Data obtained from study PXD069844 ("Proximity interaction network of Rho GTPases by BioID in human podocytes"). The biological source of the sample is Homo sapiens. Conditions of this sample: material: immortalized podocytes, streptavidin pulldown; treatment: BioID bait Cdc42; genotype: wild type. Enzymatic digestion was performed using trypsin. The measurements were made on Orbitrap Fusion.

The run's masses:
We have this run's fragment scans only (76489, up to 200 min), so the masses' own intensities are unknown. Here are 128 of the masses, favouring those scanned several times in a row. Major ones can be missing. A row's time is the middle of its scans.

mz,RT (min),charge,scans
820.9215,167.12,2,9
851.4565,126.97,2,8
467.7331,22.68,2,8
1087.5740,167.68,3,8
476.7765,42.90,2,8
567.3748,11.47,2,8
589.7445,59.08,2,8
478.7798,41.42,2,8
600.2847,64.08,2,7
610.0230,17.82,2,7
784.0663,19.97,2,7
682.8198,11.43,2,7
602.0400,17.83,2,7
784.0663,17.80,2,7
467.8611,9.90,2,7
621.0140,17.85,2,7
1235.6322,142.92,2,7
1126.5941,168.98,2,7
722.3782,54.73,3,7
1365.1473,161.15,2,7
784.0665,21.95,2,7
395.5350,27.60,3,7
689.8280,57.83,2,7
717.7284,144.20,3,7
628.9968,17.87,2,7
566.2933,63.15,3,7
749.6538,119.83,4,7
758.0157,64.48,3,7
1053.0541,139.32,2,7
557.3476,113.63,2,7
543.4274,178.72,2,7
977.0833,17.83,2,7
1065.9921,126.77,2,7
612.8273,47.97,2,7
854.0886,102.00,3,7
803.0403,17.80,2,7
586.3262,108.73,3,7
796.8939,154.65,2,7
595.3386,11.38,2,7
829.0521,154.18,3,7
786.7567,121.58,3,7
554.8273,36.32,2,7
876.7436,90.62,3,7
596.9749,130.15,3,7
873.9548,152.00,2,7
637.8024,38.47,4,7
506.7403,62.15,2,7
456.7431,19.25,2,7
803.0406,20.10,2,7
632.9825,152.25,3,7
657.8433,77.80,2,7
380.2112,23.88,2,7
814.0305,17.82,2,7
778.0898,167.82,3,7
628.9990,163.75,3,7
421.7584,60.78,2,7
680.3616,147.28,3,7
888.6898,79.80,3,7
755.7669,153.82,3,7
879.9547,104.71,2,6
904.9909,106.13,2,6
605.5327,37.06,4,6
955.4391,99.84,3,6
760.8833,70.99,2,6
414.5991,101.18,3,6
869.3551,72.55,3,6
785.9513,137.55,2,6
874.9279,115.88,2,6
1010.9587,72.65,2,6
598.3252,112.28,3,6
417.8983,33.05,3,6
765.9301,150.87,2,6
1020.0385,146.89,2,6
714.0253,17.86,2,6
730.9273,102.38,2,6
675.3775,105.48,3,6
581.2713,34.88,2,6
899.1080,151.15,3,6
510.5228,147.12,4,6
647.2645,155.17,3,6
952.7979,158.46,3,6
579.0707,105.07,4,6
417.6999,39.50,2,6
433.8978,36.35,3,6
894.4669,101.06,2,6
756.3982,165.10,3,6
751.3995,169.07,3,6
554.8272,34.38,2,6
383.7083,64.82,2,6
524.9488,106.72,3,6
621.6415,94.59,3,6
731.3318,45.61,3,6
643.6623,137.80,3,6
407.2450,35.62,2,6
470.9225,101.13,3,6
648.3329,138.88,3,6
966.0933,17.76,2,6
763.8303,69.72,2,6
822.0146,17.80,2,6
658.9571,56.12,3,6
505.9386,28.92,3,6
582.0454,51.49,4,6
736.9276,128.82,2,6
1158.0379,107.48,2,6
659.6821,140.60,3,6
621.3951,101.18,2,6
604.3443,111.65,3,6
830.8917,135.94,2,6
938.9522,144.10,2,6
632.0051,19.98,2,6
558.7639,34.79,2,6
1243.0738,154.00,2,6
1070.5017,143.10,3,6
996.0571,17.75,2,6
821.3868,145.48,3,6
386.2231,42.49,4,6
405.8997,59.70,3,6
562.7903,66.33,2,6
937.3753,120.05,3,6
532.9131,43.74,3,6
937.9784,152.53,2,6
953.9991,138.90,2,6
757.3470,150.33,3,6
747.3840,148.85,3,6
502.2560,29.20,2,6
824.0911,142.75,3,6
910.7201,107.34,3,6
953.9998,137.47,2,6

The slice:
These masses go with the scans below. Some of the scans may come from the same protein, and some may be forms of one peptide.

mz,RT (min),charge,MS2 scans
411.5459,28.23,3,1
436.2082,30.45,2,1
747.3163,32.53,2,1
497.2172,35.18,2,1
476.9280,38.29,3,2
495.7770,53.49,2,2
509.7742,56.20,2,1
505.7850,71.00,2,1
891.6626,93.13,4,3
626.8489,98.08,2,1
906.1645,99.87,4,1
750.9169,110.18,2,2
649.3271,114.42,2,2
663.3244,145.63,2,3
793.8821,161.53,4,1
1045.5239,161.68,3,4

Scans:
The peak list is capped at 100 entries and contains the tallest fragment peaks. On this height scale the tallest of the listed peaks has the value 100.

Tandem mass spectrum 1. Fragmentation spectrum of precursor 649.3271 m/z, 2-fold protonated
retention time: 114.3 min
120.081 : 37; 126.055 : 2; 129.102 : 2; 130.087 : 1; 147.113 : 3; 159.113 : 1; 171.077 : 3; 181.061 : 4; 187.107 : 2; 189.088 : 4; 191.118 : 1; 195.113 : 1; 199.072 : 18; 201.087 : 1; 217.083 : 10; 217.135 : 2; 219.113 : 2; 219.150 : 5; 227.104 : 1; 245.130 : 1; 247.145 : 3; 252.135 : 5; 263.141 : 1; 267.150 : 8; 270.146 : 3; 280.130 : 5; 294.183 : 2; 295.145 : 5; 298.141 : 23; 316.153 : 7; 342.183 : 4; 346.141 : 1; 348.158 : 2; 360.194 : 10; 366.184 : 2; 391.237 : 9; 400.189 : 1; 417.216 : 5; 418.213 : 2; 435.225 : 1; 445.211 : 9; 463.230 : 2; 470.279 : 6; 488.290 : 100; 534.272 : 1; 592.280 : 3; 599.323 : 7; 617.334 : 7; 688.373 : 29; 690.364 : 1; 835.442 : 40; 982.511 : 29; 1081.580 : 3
Fragment ions: 147.113 = y1 +K, 294.183 = y2 +F, 391.237 = y3 +P, 488.290 = y4 +P, 617.334 = y5 +E, 688.373 = y6 +A, 835.442 = y7 +F, 982.511 = y8 +F, 1081.580 = y9 +V, 217.083 = b2 +ES, 316.153 = b3 +V, 129.102 = y1-H2O, 130.087 = y1-NH3, 470.279 = y4-H2O, 599.323 = y5-H2O, 199.072 = b2-H2O, 298.141 = b3-H2O, 445.211 = b4-H2O, 592.280 = b5-H2O, 189.088 = a2, 159.113 = internal-SV-CO, 187.107 = internal-SV, 191.118 = internal-FA-CO, 195.113 = internal-PP, 201.087 = internal-AE, 217.135 = internal-PF-CO, 219.113 = internal-FA, 219.150 = internal-VF-CO, 227.104 = internal-EP, 245.130 = internal-PF, 247.145 = internal-VF, 267.150 = internal-FF-CO, 295.145 = internal-FF, 342.183 = internal-PPF, 348.158 = internal-FAE, 366.184 = internal-FFA, 120.081 = immonium F
What it could be:
#1 ESVFFAEPPFK: 99%
From: Ankycorbin (RAI14, Q9P0K7)

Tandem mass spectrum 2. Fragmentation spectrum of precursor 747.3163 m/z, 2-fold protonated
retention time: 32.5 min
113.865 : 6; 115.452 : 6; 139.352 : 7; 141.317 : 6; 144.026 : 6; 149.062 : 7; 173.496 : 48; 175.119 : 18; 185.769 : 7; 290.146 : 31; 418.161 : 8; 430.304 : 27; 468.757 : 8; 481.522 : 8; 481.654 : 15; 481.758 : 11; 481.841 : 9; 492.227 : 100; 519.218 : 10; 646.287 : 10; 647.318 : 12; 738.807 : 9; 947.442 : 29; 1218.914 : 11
Fragment ions: 175.119 = y1 +R, 290.146 = y2 +D, 519.218 = y4 +ND, 647.318 = y5 +K, 947.442 = y7 +WN, 646.287 = y10 2+ +TNE, 418.161 = b4, 738.807 = parent-NH3 2+
What it could be:
#1 SDTNEWNKNDDR: 99%
From: Ankycorbin (RAI14, Q9P0K7)

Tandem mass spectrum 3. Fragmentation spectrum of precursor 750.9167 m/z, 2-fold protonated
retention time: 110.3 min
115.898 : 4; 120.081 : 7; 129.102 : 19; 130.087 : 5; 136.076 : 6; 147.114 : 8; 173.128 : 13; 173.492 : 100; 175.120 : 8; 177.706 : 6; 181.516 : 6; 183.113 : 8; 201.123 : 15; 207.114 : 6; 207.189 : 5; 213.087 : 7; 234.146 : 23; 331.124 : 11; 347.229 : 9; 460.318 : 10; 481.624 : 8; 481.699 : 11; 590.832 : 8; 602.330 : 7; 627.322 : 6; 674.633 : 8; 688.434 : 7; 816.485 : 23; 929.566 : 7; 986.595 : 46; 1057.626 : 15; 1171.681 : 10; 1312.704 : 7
Fragment ions: 147.114 = y1 +K, 234.146 = y2 +S, 347.229 = y3 +L, 460.318 = y4 +L, 688.434 = y6 +S[+27.9949]L, 816.485 = y7 +Q, 929.566 = y8 +I, 986.595 = y9 +G, 1057.626 = y10 +A, 1171.681 = y11 +N, 201.123 = b2 +LS, 129.102 = y1-H2O, 130.087 = y1-NH3, 183.113 = b2-H2O, 173.128 = a2, 331.124 = internal-SEN
What it could be:
#1 LSENAGIQS[+27.9949]LLLSK: 85%
#2 anything else: 15%
From: Ankycorbin (RAI14, Q9P0K7)

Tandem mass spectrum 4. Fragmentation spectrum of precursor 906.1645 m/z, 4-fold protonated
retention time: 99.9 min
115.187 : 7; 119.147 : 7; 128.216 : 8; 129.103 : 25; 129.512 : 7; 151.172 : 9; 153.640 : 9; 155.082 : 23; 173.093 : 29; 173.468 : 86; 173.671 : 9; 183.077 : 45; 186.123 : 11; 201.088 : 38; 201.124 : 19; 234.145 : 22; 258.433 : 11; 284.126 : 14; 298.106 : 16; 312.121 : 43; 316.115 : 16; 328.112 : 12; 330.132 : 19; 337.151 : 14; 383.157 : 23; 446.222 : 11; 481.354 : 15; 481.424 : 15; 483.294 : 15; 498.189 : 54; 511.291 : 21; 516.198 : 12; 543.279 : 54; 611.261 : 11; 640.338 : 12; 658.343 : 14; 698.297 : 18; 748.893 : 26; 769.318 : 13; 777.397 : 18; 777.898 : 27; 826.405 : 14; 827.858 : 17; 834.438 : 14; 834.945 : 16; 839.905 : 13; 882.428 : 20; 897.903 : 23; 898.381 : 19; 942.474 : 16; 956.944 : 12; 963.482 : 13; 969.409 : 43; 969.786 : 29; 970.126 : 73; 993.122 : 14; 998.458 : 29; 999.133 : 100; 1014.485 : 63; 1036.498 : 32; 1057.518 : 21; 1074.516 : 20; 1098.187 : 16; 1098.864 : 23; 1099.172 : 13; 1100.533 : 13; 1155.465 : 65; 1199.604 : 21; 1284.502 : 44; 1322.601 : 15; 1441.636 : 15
Fragment ions: no assignments
What it could be: no reliable match

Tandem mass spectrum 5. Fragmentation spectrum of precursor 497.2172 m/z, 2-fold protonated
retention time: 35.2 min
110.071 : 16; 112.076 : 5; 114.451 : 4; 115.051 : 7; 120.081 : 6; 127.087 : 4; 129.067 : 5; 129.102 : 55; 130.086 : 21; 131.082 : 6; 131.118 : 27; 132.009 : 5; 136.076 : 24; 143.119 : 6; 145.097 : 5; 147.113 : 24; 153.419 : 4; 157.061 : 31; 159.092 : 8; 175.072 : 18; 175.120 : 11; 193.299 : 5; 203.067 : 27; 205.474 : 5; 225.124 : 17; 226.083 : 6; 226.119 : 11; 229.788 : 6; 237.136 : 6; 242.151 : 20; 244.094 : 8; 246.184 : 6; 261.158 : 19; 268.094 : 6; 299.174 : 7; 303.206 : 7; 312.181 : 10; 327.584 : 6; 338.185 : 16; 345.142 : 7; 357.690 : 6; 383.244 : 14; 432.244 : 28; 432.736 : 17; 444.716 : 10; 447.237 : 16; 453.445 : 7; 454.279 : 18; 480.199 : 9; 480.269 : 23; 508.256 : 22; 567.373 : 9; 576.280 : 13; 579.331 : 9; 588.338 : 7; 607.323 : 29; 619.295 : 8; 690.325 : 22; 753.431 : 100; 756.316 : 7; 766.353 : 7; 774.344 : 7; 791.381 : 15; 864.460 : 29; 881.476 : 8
Fragment ions: 147.113 = y1 +K, 261.158 = y2 +N, 447.237 = y3 +W, 576.280 = y4 +E, 690.325 = y5 +N, 791.381 = y6 +T, 203.067 = b2 +SD, 129.102 = y1-H2O, 130.086 = y1-NH3, 774.344 = y6-NH3, 175.072 = a2, 345.142 = internal-TNE, 159.092 = immonium W
What it could be:
#1 SDTNEWNK: 99%
From: Ankycorbin (RAI14, Q9P0K7)
Another precursor seems to contribute: LQGEIAHVK (2+, m/z 497.79): 242.151 = b2, 246.184 = y2, 299.174 = b3, 383.244 = y3, 454.279 = y4, 753.431 = y7

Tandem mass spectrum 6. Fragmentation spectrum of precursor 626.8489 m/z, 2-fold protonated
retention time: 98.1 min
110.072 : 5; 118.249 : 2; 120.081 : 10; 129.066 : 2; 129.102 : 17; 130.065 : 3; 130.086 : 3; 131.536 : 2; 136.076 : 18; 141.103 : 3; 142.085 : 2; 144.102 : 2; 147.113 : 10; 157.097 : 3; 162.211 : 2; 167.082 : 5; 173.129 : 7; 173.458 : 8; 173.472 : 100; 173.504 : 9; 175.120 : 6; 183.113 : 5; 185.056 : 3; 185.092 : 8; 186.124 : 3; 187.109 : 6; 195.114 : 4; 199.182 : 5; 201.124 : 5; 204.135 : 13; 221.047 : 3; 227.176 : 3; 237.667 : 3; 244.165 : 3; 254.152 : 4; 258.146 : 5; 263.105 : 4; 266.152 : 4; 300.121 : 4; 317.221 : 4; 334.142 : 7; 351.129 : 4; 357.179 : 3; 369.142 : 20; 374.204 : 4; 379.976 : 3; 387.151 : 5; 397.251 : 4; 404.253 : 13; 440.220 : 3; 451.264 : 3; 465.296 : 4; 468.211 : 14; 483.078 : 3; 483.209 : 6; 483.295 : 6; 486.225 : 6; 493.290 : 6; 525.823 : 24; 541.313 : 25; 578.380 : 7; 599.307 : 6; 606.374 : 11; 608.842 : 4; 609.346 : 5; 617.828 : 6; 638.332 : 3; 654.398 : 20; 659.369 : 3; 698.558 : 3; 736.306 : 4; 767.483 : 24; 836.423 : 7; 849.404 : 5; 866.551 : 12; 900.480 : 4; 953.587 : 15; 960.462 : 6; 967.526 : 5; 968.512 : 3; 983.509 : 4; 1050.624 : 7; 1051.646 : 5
Fragment ions: 147.113 = y1 +K, 204.135 = y2 +G, 317.221 = y3 +L, 404.253 = y4 +S, 541.313 = y5 +H, 654.398 = y6 +I, 767.483 = y7 +L, 866.551 = y8 +V, 953.587 = y9 +S, 525.823 = y10 2+ +P, 300.121 = b3 +[+27.9949]-SSP, 387.151 = b4 +S, 486.225 = b5 +V, 599.307 = b6 +L, 129.102 = y1-H2O, 130.086 = y1-NH3, 186.124 = y2-H2O, 187.109 = y2-NH3, 185.056 = b2-H2O, 369.142 = b4-H2O, 468.211 = b5-H2O, 258.146 = internal-SLG, 110.072 = immonium H
What it could be:
#1 [+27.9949]-SSPSVLIHSLGK: 85%
#2 anything else: 15%
From: Ankycorbin (RAI14, Q9P0K7)

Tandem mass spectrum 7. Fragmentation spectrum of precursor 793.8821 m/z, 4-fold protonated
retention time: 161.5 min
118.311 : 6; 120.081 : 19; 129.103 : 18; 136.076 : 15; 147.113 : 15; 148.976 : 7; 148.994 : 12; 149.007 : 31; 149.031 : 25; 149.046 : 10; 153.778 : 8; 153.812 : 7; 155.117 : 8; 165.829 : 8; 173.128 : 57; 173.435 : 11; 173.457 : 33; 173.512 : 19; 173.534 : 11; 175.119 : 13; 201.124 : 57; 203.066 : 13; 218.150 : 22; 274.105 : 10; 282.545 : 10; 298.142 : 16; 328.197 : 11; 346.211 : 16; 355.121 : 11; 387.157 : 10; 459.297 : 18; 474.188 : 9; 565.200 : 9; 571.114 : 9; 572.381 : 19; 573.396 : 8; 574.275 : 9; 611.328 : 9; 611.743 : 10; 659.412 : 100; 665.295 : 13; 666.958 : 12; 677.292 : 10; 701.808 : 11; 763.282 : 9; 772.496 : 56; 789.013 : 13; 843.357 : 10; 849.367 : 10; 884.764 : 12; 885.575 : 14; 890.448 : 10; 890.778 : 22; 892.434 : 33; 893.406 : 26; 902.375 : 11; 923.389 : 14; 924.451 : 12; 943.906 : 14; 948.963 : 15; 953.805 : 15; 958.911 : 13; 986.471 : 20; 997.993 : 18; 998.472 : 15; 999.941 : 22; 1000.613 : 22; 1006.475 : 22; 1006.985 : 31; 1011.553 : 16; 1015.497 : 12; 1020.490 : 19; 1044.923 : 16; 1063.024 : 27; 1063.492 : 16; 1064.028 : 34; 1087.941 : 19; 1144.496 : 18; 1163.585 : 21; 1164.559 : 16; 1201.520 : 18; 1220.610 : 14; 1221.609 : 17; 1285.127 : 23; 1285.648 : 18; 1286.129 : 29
Fragment ions: 147.113 = y1 +K, 218.150 = y2 +A, 346.211 = y3 +Q, 459.297 = y4 +L, 572.381 = y5 +L, 659.412 = y6 +S, 772.496 = y7 +L, 885.575 = y8 +L, 1000.613 = y9 +D, 892.434 = y16 2+, 948.963 = y17 2+ +I, 1006.475 = y18 2+ +D, 1063.024 = y19 2+ +L, 1220.610 = y22 2+ +DSL, 201.124 = b2 +LS, 129.103 = y1-H2O, 328.197 = y3-H2O, 298.142 = b3-H2O, 173.128 = a2, 274.105 = internal-ADS, 1006.985 = y18 2+ isotope
What it could be:
#1 LSDSTTGADSLLDISSEADQQDLLSLLQAK and a calcium ion in place of two protons (+37.947 Da), position not fixed by the fragments: 90%
From: Ankycorbin (RAI14, Q9P0K7)

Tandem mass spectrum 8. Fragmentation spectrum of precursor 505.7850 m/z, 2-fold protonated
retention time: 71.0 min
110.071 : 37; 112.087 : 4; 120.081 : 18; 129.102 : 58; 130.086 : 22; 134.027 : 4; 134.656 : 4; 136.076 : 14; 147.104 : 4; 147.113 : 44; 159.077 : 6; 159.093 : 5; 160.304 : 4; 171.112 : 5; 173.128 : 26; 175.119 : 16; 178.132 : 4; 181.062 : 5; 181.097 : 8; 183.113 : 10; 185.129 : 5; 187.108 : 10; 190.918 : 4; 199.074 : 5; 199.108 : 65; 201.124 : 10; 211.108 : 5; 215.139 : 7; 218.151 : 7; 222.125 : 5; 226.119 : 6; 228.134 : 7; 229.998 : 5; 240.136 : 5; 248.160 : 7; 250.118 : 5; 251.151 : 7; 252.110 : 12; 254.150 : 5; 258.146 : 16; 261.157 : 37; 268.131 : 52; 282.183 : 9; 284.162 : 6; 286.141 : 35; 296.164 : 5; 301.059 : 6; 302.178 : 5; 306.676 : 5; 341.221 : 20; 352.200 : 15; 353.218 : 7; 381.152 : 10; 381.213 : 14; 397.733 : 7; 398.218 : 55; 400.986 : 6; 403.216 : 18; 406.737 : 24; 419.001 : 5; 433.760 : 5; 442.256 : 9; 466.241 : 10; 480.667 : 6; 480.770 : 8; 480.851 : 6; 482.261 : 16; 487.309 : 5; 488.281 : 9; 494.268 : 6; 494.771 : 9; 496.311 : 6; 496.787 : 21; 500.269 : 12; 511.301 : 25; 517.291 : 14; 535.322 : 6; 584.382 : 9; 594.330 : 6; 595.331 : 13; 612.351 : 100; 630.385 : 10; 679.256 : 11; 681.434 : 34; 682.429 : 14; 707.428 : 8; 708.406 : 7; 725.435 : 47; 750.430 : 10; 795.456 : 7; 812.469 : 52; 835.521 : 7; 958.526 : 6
Fragment ions: 147.113 = y1 +K, 261.157 = y2 +N, 398.218 = y3 +H, 511.301 = y4 +L, 612.351 = y5 +T, 306.676 = y5 2+, 725.435 = y6 +L, 812.469 = y7 +S, 406.737 = y7 2+, 442.256 = y8 2+ +A, 199.108 = b2 +[+27.9949]-VA, 286.141 = b3 +S, 500.269 = b5 +LT, 129.102 = y1-H2O, 130.086 = y1-NH3, 494.268 = y4-NH3, 595.331 = y5-NH3, 707.428 = y6-H2O, 708.406 = y6-NH3, 397.733 = y7-H2O 2+, 181.097 = b2-H2O, 268.131 = b3-H2O, 381.213 = b4-H2O, 482.261 = b5-H2O, 171.112 = a2, 258.146 = a3, 496.787 = parent-H2O 2+, 159.077 = internal-AS, 173.128 = internal-SL-CO, 183.113 = internal-SL-H2O, 201.124 = internal-SL, 215.139 = internal-LT, 251.151 = internal-LH, 252.110 = internal-HN, 352.200 = internal-TLH, 466.241 = internal-TLHN, 110.071 = immonium H
What it could be:
#1 [+27.9949]-VASLTLHNK: 90%
From: Ankycorbin (RAI14, Q9P0K7)

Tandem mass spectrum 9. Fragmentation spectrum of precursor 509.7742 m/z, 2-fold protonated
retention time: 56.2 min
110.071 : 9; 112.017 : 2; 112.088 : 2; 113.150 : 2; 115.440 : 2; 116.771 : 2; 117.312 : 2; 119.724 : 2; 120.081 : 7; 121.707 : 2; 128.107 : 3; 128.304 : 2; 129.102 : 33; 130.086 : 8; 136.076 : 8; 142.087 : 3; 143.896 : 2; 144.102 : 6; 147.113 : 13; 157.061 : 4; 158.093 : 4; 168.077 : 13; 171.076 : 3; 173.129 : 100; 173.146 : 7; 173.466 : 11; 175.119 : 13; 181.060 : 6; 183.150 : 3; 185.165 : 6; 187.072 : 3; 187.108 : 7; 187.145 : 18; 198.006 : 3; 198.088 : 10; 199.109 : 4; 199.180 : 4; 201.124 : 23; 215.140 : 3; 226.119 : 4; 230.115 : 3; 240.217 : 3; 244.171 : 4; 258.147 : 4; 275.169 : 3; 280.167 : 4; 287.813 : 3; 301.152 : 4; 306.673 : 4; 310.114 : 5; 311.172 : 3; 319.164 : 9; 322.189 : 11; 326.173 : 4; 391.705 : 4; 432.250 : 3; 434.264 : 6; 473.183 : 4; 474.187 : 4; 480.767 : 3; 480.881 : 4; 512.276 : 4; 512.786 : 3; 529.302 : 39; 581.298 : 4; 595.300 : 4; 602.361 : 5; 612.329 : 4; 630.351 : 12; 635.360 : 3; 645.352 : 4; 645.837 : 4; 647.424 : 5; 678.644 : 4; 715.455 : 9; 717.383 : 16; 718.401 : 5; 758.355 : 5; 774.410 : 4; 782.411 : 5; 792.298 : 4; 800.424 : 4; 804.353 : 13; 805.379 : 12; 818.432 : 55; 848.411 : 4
Fragment ions: 147.113 = y1 +K, 319.164 = y3 +S[+27.9949]G, 432.250 = y4 +L, 529.302 = y5 +P, 630.351 = y6 +T, 717.383 = y7 +S, 818.432 = y8 +T, 201.124 = b2 +SI, 129.102 = y1-H2O, 130.086 = y1-NH3, 187.108 = y2-NH3, 301.152 = y3-H2O, 512.276 = y5-NH3, 306.673 = y6-H2O 2+, 800.424 = y8-H2O, 173.129 = a2, 187.145 = internal-IT-CO, 199.109 = internal-TP, 215.140 = internal-IT, 326.173 = internal-PLS[+27.9949]
What it could be:
#1 SITSTPLS[+27.9949]GK: 90%
From: Ankycorbin (RAI14, Q9P0K7)

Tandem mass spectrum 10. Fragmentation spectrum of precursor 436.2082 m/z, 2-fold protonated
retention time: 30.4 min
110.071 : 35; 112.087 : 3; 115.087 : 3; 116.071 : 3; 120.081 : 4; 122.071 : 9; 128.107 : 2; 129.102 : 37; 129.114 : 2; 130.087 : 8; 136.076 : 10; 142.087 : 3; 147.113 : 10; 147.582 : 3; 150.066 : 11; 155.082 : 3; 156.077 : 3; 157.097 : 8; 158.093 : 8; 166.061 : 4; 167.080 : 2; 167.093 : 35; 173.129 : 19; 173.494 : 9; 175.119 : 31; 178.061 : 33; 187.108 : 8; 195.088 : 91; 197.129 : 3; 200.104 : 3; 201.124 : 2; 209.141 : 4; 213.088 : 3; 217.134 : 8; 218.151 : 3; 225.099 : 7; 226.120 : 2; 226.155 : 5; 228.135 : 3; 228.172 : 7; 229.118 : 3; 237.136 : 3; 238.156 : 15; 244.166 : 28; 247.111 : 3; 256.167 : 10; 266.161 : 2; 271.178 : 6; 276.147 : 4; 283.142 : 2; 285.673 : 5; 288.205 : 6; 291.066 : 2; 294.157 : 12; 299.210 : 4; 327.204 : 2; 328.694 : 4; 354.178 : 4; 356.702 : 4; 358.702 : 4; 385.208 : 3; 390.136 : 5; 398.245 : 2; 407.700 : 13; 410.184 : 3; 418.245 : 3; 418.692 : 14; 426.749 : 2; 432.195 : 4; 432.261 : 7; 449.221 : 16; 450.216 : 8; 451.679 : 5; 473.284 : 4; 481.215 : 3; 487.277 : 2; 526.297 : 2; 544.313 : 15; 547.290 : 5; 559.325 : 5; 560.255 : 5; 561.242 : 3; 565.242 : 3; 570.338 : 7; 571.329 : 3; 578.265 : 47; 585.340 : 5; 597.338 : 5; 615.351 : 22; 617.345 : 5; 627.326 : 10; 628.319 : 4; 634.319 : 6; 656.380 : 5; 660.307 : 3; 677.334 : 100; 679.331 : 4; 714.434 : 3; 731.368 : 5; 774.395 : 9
Fragment ions: 175.119 = y1 +R, 288.205 = y2 +L, 449.221 = y3 +C[+58.0055], 578.265 = y4 +E, 677.334 = y5 +V, 407.700 = y6 2+ +H, 195.088 = b2 +GH, 294.157 = b3 +V, 158.093 = y1-NH3, 271.178 = y2-NH3, 432.195 = y3-NH3, 560.255 = y4-H2O, 561.242 = y4-NH3, 660.307 = y5-NH3, 276.147 = b3-H2O, 167.093 = a2, 266.161 = a3, 201.124 = internal-VE-CO, 209.141 = internal-HV-CO, 229.118 = internal-VE, 237.136 = internal-HV, 291.066 = internal-EC[+58.0055], 390.136 = internal-VEC[+58.0055], 110.071 = immonium H, 112.087 = immonium R-NH3, 129.114 = immonium R
What it could be:
#1 GHVEC[+58.0055]LR: 99%
From: Ankycorbin (RAI14, Q9P0K7)

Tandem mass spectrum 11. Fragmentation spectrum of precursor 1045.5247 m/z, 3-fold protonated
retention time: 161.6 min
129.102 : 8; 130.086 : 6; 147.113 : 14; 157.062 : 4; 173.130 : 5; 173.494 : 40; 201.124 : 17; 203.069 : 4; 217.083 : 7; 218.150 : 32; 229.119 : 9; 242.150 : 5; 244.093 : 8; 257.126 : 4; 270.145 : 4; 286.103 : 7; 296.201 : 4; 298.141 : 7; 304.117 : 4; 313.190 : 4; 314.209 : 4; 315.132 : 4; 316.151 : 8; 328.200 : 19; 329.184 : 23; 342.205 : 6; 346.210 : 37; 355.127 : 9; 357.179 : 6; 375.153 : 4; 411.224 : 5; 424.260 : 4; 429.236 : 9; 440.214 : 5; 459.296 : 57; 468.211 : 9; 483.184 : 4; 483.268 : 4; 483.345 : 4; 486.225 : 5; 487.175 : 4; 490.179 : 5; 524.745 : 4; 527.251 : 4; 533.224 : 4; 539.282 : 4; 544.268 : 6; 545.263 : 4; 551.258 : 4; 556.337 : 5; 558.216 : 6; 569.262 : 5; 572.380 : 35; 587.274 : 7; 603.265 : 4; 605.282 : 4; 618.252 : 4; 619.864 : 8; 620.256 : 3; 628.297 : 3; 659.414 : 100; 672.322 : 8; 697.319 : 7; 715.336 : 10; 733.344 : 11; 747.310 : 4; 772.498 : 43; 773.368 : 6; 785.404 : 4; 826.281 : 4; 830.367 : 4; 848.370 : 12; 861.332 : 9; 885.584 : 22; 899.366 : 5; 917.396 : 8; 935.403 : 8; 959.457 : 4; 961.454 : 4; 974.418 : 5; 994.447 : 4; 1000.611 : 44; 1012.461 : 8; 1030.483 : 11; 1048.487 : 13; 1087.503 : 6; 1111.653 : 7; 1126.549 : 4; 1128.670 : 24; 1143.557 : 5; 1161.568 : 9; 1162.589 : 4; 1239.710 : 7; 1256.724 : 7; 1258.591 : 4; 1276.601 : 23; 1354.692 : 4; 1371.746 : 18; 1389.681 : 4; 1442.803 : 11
Relative to scan 7, this peptide measures about 37.95 Da lighter. Shared peaks include that scan's y2, y3, y4, y5, y6, y7, y8 and y9.
Fragment ions: 147.113 = y1 +K, 218.150 = y2 +A, 346.210 = y3 +Q, 459.296 = y4 +L, 572.380 = y5 +L, 659.414 = y6 +S, 772.498 = y7 +L, 885.584 = y8 +L, 1000.611 = y9 +D, 1128.670 = y10 +Q, 1256.724 = y11 +Q, 1371.746 = y12 +D, 1442.803 = y13 +A, 201.124 = b2 +LS, 316.151 = b3 +D, 605.282 = b6 +STT, 733.344 = b8 +GA, 848.370 = b9 +D, 935.403 = b10 +S, 1048.487 = b11 +L, 1161.568 = b12 +L, 1276.601 = b13 +D, 1389.681 = b14 +I, 129.102 = y1-H2O, 130.086 = y1-NH3, 328.200 = y3-H2O, 329.184 = y3-NH3, 1111.653 = y10-NH3, 1239.710 = y11-NH3, 619.864 = y11-H2O 2+, 298.141 = b3-H2O, 486.225 = b5-H2O, 587.274 = b6-H2O, 715.336 = b8-H2O, 830.367 = b9-H2O, 917.396 = b10-H2O, 1030.483 = b11-H2O, 1143.557 = b12-H2O, 1258.591 = b13-H2O, 173.130 = a2, 203.069 = internal-SD, 217.083 = internal-SE, 229.119 = internal-LD, 242.150 = internal-LQ, 244.093 = internal-DQ, 257.126 = internal-QQ, 286.103 = internal-DST-H2O, 296.201 = internal-SLL-H2O, 304.117 = internal-DST, 313.190 = internal-LQA, 314.209 = internal-SLL, 315.132 = internal-ADQ, 342.205 = internal-LLD, 357.179 = internal-QDL, 375.153 = internal-SSEA, 429.236 = internal-DSLL
What it could be:
#1 LSDSTTGADSLLDISSEADQQDLLSLLQAK: 99%
From: Ankycorbin (RAI14, Q9P0K7)

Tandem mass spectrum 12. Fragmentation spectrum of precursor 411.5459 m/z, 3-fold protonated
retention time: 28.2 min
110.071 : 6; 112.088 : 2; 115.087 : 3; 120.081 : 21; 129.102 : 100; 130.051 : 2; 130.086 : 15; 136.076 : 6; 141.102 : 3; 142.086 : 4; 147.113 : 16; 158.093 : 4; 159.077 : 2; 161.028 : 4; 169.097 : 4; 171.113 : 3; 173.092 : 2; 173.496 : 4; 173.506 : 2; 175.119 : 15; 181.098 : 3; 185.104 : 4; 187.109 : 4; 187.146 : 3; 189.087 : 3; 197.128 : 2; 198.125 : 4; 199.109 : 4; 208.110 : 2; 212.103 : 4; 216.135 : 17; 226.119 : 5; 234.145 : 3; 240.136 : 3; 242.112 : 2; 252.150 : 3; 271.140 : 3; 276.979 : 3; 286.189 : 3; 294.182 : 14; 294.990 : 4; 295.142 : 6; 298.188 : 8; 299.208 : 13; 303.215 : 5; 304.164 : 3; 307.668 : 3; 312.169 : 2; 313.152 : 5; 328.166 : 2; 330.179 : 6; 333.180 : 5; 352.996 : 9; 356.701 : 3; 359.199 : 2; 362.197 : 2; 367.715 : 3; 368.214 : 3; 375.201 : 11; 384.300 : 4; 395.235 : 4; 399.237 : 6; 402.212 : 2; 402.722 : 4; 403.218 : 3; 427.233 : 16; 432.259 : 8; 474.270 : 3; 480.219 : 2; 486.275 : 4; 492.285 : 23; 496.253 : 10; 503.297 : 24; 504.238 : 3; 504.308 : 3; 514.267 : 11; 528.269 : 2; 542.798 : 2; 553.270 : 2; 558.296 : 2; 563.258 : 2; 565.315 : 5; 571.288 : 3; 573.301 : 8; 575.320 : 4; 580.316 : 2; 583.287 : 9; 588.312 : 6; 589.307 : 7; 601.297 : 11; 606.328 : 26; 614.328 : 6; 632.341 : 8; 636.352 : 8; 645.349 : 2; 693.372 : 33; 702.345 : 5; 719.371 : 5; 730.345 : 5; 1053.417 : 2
Fragment ions: 147.113 = y1 +K, 303.215 = y2 +R, 432.259 = y3 +E, 503.297 = y4 +A, 252.150 = y4 2+, 632.341 = y5 +E, 719.371 = y6 +S, 185.104 = b1 +[+27.9949]-R, 298.188 = b2 +L, 427.233 = b3 +E, 514.267 = b4 +S, 601.297 = b5 +S, 730.345 = b6 +E, 129.102 = y1-H2O, 130.086 = y1-NH3, 286.189 = y2-NH3, 486.275 = y4-NH3, 614.328 = y5-H2O, 307.668 = y5-H2O 2+, 702.345 = y6-NH3, 496.253 = b4-H2O, 583.287 = b5-H2O, 399.237 = a3, 573.301 = a5, 112.088 = immonium R-NH3
What it could be:
#1 [+27.9949]-RLESSEAERK: 85%
#2 anything else: 15%
From: Ankycorbin (RAI14, Q9P0K7)

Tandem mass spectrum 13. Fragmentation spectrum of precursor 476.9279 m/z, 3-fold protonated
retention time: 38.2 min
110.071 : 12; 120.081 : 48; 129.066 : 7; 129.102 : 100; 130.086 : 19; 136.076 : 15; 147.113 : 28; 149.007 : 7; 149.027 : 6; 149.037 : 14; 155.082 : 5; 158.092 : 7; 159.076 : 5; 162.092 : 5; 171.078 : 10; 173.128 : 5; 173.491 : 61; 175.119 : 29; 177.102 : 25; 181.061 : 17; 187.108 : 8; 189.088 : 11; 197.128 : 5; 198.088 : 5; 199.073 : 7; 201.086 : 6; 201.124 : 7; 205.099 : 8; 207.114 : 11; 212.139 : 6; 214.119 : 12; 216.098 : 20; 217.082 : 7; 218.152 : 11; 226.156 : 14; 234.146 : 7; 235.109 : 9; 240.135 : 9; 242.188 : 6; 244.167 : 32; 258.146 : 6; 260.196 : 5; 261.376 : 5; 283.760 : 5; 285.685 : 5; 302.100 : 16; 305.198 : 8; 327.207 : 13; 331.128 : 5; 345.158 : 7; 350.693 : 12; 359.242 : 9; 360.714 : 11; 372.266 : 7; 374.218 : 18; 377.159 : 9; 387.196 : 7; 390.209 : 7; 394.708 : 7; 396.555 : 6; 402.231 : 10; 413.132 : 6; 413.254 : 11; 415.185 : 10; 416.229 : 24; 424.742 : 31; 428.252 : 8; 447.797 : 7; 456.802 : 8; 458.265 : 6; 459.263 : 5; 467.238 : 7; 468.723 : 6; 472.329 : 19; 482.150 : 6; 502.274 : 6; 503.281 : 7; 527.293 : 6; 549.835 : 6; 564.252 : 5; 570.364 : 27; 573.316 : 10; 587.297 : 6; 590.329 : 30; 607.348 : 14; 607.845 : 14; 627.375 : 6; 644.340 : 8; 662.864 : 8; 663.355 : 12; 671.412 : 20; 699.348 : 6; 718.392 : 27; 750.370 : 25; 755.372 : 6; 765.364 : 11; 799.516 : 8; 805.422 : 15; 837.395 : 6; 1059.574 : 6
Fragment ions: 147.113 = y1 +K, 244.167 = y2 +P, 372.266 = y3 +K, 570.364 = y5 +PT, 285.685 = y5 2+, 671.412 = y6 +T, 799.516 = y7 +K, 456.802 = y8 2+ +L, 549.835 = y10 2+ +AD, 607.348 = y11 2+ +D, 216.098 = b2 +SQ, 331.128 = b3 +D, 129.102 = y1-H2O, 130.086 = y1-NH3, 226.156 = y2-H2O, 327.207 = y6-H2O 2+, 447.797 = y8-H2O 2+, 662.864 = y12-NH3 2+, 198.088 = b2-H2O, 199.073 = b2-NH3, 607.845 = y11 2+ isotope
What it could be:
#1 SQDADLKTPTKPK: 99%
From: Ankycorbin (RAI14, Q9P0K7)

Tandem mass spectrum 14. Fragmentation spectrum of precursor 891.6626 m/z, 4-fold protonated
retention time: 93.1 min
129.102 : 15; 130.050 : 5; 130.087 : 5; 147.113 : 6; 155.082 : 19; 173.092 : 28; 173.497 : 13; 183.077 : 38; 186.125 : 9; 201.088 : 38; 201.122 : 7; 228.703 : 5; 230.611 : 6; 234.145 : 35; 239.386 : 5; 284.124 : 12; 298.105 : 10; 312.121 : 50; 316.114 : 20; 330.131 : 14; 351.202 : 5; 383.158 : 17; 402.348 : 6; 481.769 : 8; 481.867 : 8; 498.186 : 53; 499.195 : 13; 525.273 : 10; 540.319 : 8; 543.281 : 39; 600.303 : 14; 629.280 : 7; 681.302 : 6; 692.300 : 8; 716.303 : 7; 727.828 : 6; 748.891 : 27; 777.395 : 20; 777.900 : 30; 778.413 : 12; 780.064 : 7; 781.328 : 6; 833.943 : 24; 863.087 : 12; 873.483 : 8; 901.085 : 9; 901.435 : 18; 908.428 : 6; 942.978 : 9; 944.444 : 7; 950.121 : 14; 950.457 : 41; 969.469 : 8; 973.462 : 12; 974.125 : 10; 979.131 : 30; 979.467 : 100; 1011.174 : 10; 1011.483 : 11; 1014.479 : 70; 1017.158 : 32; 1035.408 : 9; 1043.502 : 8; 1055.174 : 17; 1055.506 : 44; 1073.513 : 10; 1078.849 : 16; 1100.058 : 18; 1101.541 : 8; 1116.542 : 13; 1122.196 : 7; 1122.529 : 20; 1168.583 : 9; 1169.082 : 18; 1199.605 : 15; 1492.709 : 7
Fragment ions: 147.113 = y1 +K, 234.145 = y2 +S, 543.281 = y5 +PPD, 1014.479 = y10, 1199.605 = y12 +GK, 600.303 = y12 2+, 748.891 = y15 2+ +PSL, 777.395 = y16 2+ +G, 833.943 = y17 2+ +L, 1100.058 = y22 2+, 1168.583 = y23 2+ +H, 901.085 = y26 3+ +DSY, 950.121 = y27 3+ +F, 979.131 = y28 3+ +S, 1055.174 = y30 3+ +DL, 1078.849 = y31 3+ +A, 201.088 = b2 +EA, 330.131 = b3 +E, 629.280 = b6 +ADL, 716.303 = b7 +S, 129.102 = y1-H2O, 130.087 = y1-NH3, 525.273 = y5-H2O, 183.077 = b2-H2O, 312.121 = b3-H2O, 383.158 = b4-H2O, 498.186 = b5-H2O, 173.092 = a2, 155.082 = internal-GP, 186.125 = internal-GK, 284.124 = internal-PGE, 298.105 = internal-EAD-H2O, 316.114 = internal-EAD, 777.900 = y16 2+ isotope, 950.457 = y27 3+ isotope, 979.467 = y28 3+ isotope, 1055.506 = y30 3+ isotope, 1169.082 = y23 2+ isotope
What it could be:
#1 EAEADLSFDSYHSTQTDLGPSLGKPGETSPPDSK: 90%
From: Ankycorbin (RAI14, Q9P0K7)

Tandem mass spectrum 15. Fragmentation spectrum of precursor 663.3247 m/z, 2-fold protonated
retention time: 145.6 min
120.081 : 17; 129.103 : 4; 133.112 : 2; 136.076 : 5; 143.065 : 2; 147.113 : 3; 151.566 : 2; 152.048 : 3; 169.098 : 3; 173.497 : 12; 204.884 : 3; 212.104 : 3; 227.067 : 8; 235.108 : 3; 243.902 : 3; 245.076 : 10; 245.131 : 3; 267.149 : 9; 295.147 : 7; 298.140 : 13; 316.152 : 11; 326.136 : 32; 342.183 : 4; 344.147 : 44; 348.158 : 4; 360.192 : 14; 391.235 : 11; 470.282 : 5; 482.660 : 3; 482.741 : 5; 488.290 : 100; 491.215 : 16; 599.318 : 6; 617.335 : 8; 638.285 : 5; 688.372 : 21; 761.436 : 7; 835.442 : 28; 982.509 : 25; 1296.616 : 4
Against scan 1, this peptide measures about 28.00 Da heavier. The peaks in common include scan 1's y1, y3, y4, y5, y6, y7 and y8. Shifted by that mass: scan 1's b2 to 245.076, b3 to 344.147.
Fragment ions: 147.113 = y1 +K, 391.235 = y3 +PF, 488.290 = y4 +P, 617.335 = y5 +E, 688.372 = y6 +A, 835.442 = y7 +F, 982.509 = y8 +F, 245.076 = b2 +[+27.9949]-ES, 344.147 = b3 +V, 491.215 = b4 +F, 638.285 = b5 +F, 129.103 = y1-H2O, 470.282 = y4-H2O, 599.318 = y5-H2O, 227.067 = b2-H2O, 326.136 = b3-H2O, 316.152 = a3, 245.131 = internal-PF, 267.149 = internal-FF-CO, 295.147 = internal-FF, 298.140 = internal-AEP, 342.183 = internal-PPF, 348.158 = internal-FAE, 120.081 = immonium F
What it could be:
#1 [+27.9949]-ESVFFAEPPFK: 85%
#2 anything else: 15%
From: Ankycorbin (RAI14, Q9P0K7)

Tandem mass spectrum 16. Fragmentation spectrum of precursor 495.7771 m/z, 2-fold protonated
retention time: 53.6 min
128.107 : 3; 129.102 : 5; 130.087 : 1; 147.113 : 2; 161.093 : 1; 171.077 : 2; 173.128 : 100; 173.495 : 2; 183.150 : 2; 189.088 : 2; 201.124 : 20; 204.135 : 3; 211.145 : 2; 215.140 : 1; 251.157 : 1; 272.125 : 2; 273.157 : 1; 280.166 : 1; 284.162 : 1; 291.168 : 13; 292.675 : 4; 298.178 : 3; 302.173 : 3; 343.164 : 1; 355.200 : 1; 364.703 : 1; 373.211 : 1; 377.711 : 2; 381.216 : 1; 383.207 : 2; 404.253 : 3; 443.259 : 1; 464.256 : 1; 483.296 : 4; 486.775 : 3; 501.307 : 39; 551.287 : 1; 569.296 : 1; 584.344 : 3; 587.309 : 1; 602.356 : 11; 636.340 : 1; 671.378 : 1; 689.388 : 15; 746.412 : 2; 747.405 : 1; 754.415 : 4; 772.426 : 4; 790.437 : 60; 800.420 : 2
Relative to scan 9, the neutral mass is about 27.99 Da lighter. The peaks in common include scan 9's b2 and y1. Shifted by that mass: scan 9's y3 to 291.168, y4 to 404.253, y5 to 501.307, y6 to 602.356, y7 to 689.388.
Fragment ions: 147.113 = y1 +K, 204.135 = y2 +G, 291.168 = y3 +S, 404.253 = y4 +L, 501.307 = y5 +P, 251.157 = y5 2+, 602.356 = y6 +T, 689.388 = y7 +S, 790.437 = y8 +T, 201.124 = b2 +SI, 302.173 = b3 +T, 587.309 = b6 +STP, 129.102 = y1-H2O, 130.087 = y1-NH3, 273.157 = y3-H2O, 483.296 = y5-H2O, 584.344 = y6-H2O, 292.675 = y6-H2O 2+, 671.378 = y7-H2O, 772.426 = y8-H2O, 443.259 = y9-H2O 2+, 284.162 = b3-H2O, 569.296 = b6-H2O, 173.128 = a2, 486.775 = parent-H2O 2+, 161.093 = internal-TS-CO, 171.077 = internal-TS-H2O, 183.150 = internal-PL-CO, 189.088 = internal-TS, 211.145 = internal-PL, 215.140 = internal-IT, 280.166 = internal-PLS-H2O, 298.178 = internal-PLS, 355.200 = internal-PLSG
What it could be:
#1 SITSTPLSGK: 99%
From: Ankycorbin (RAI14, Q9P0K7)

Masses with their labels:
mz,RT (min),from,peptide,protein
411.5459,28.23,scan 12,[+27.9949]-RLESSEAERK,RAI14
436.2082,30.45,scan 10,GHVEC[+58.0055]LR,RAI14
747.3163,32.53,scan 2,SDTNEWNKNDDR,RAI14
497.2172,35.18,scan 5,SDTNEWNK,RAI14
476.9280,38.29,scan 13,SQDADLKTPTKPK,RAI14
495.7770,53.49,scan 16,SITSTPLSGK,RAI14
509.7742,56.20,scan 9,SITSTPLS[+27.9949]GK,RAI14
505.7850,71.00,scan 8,[+27.9949]-VASLTLHNK,RAI14
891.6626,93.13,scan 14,EAEADLSFDSYHSTQTDLGPSLGKPGETSPPDSK,RAI14
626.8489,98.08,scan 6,[+27.9949]-SSPSVLIHSLGK,RAI14
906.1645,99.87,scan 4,not assigned,-
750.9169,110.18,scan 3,LSENAGIQS[+27.9949]LLLSK,RAI14
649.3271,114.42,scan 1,ESVFFAEPPFK,RAI14
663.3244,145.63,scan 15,[+27.9949]-ESVFFAEPPFK,RAI14
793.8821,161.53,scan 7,"LSDSTTGADSLLDISSEADQQDLLSLLQAK, carrying a calcium ion in place of two protons (+37.947 Da) at an undetermined site",RAI14
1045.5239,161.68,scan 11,LSDSTTGADSLLDISSEADQQDLLSLLQAK,RAI14

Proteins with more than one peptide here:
- Scans 1, 2, 3, 5, 6, 7, 8, 9, 10, 11, 12, 13, 14, 15 and 16: 12 peptides of Ankycorbin (RAI14, Q9P0K7). These scans cover residues 11-22, 64-70, 227-240, 242-254, 293-313, 326-364, 377-422 and 444-453 of its 980 residues.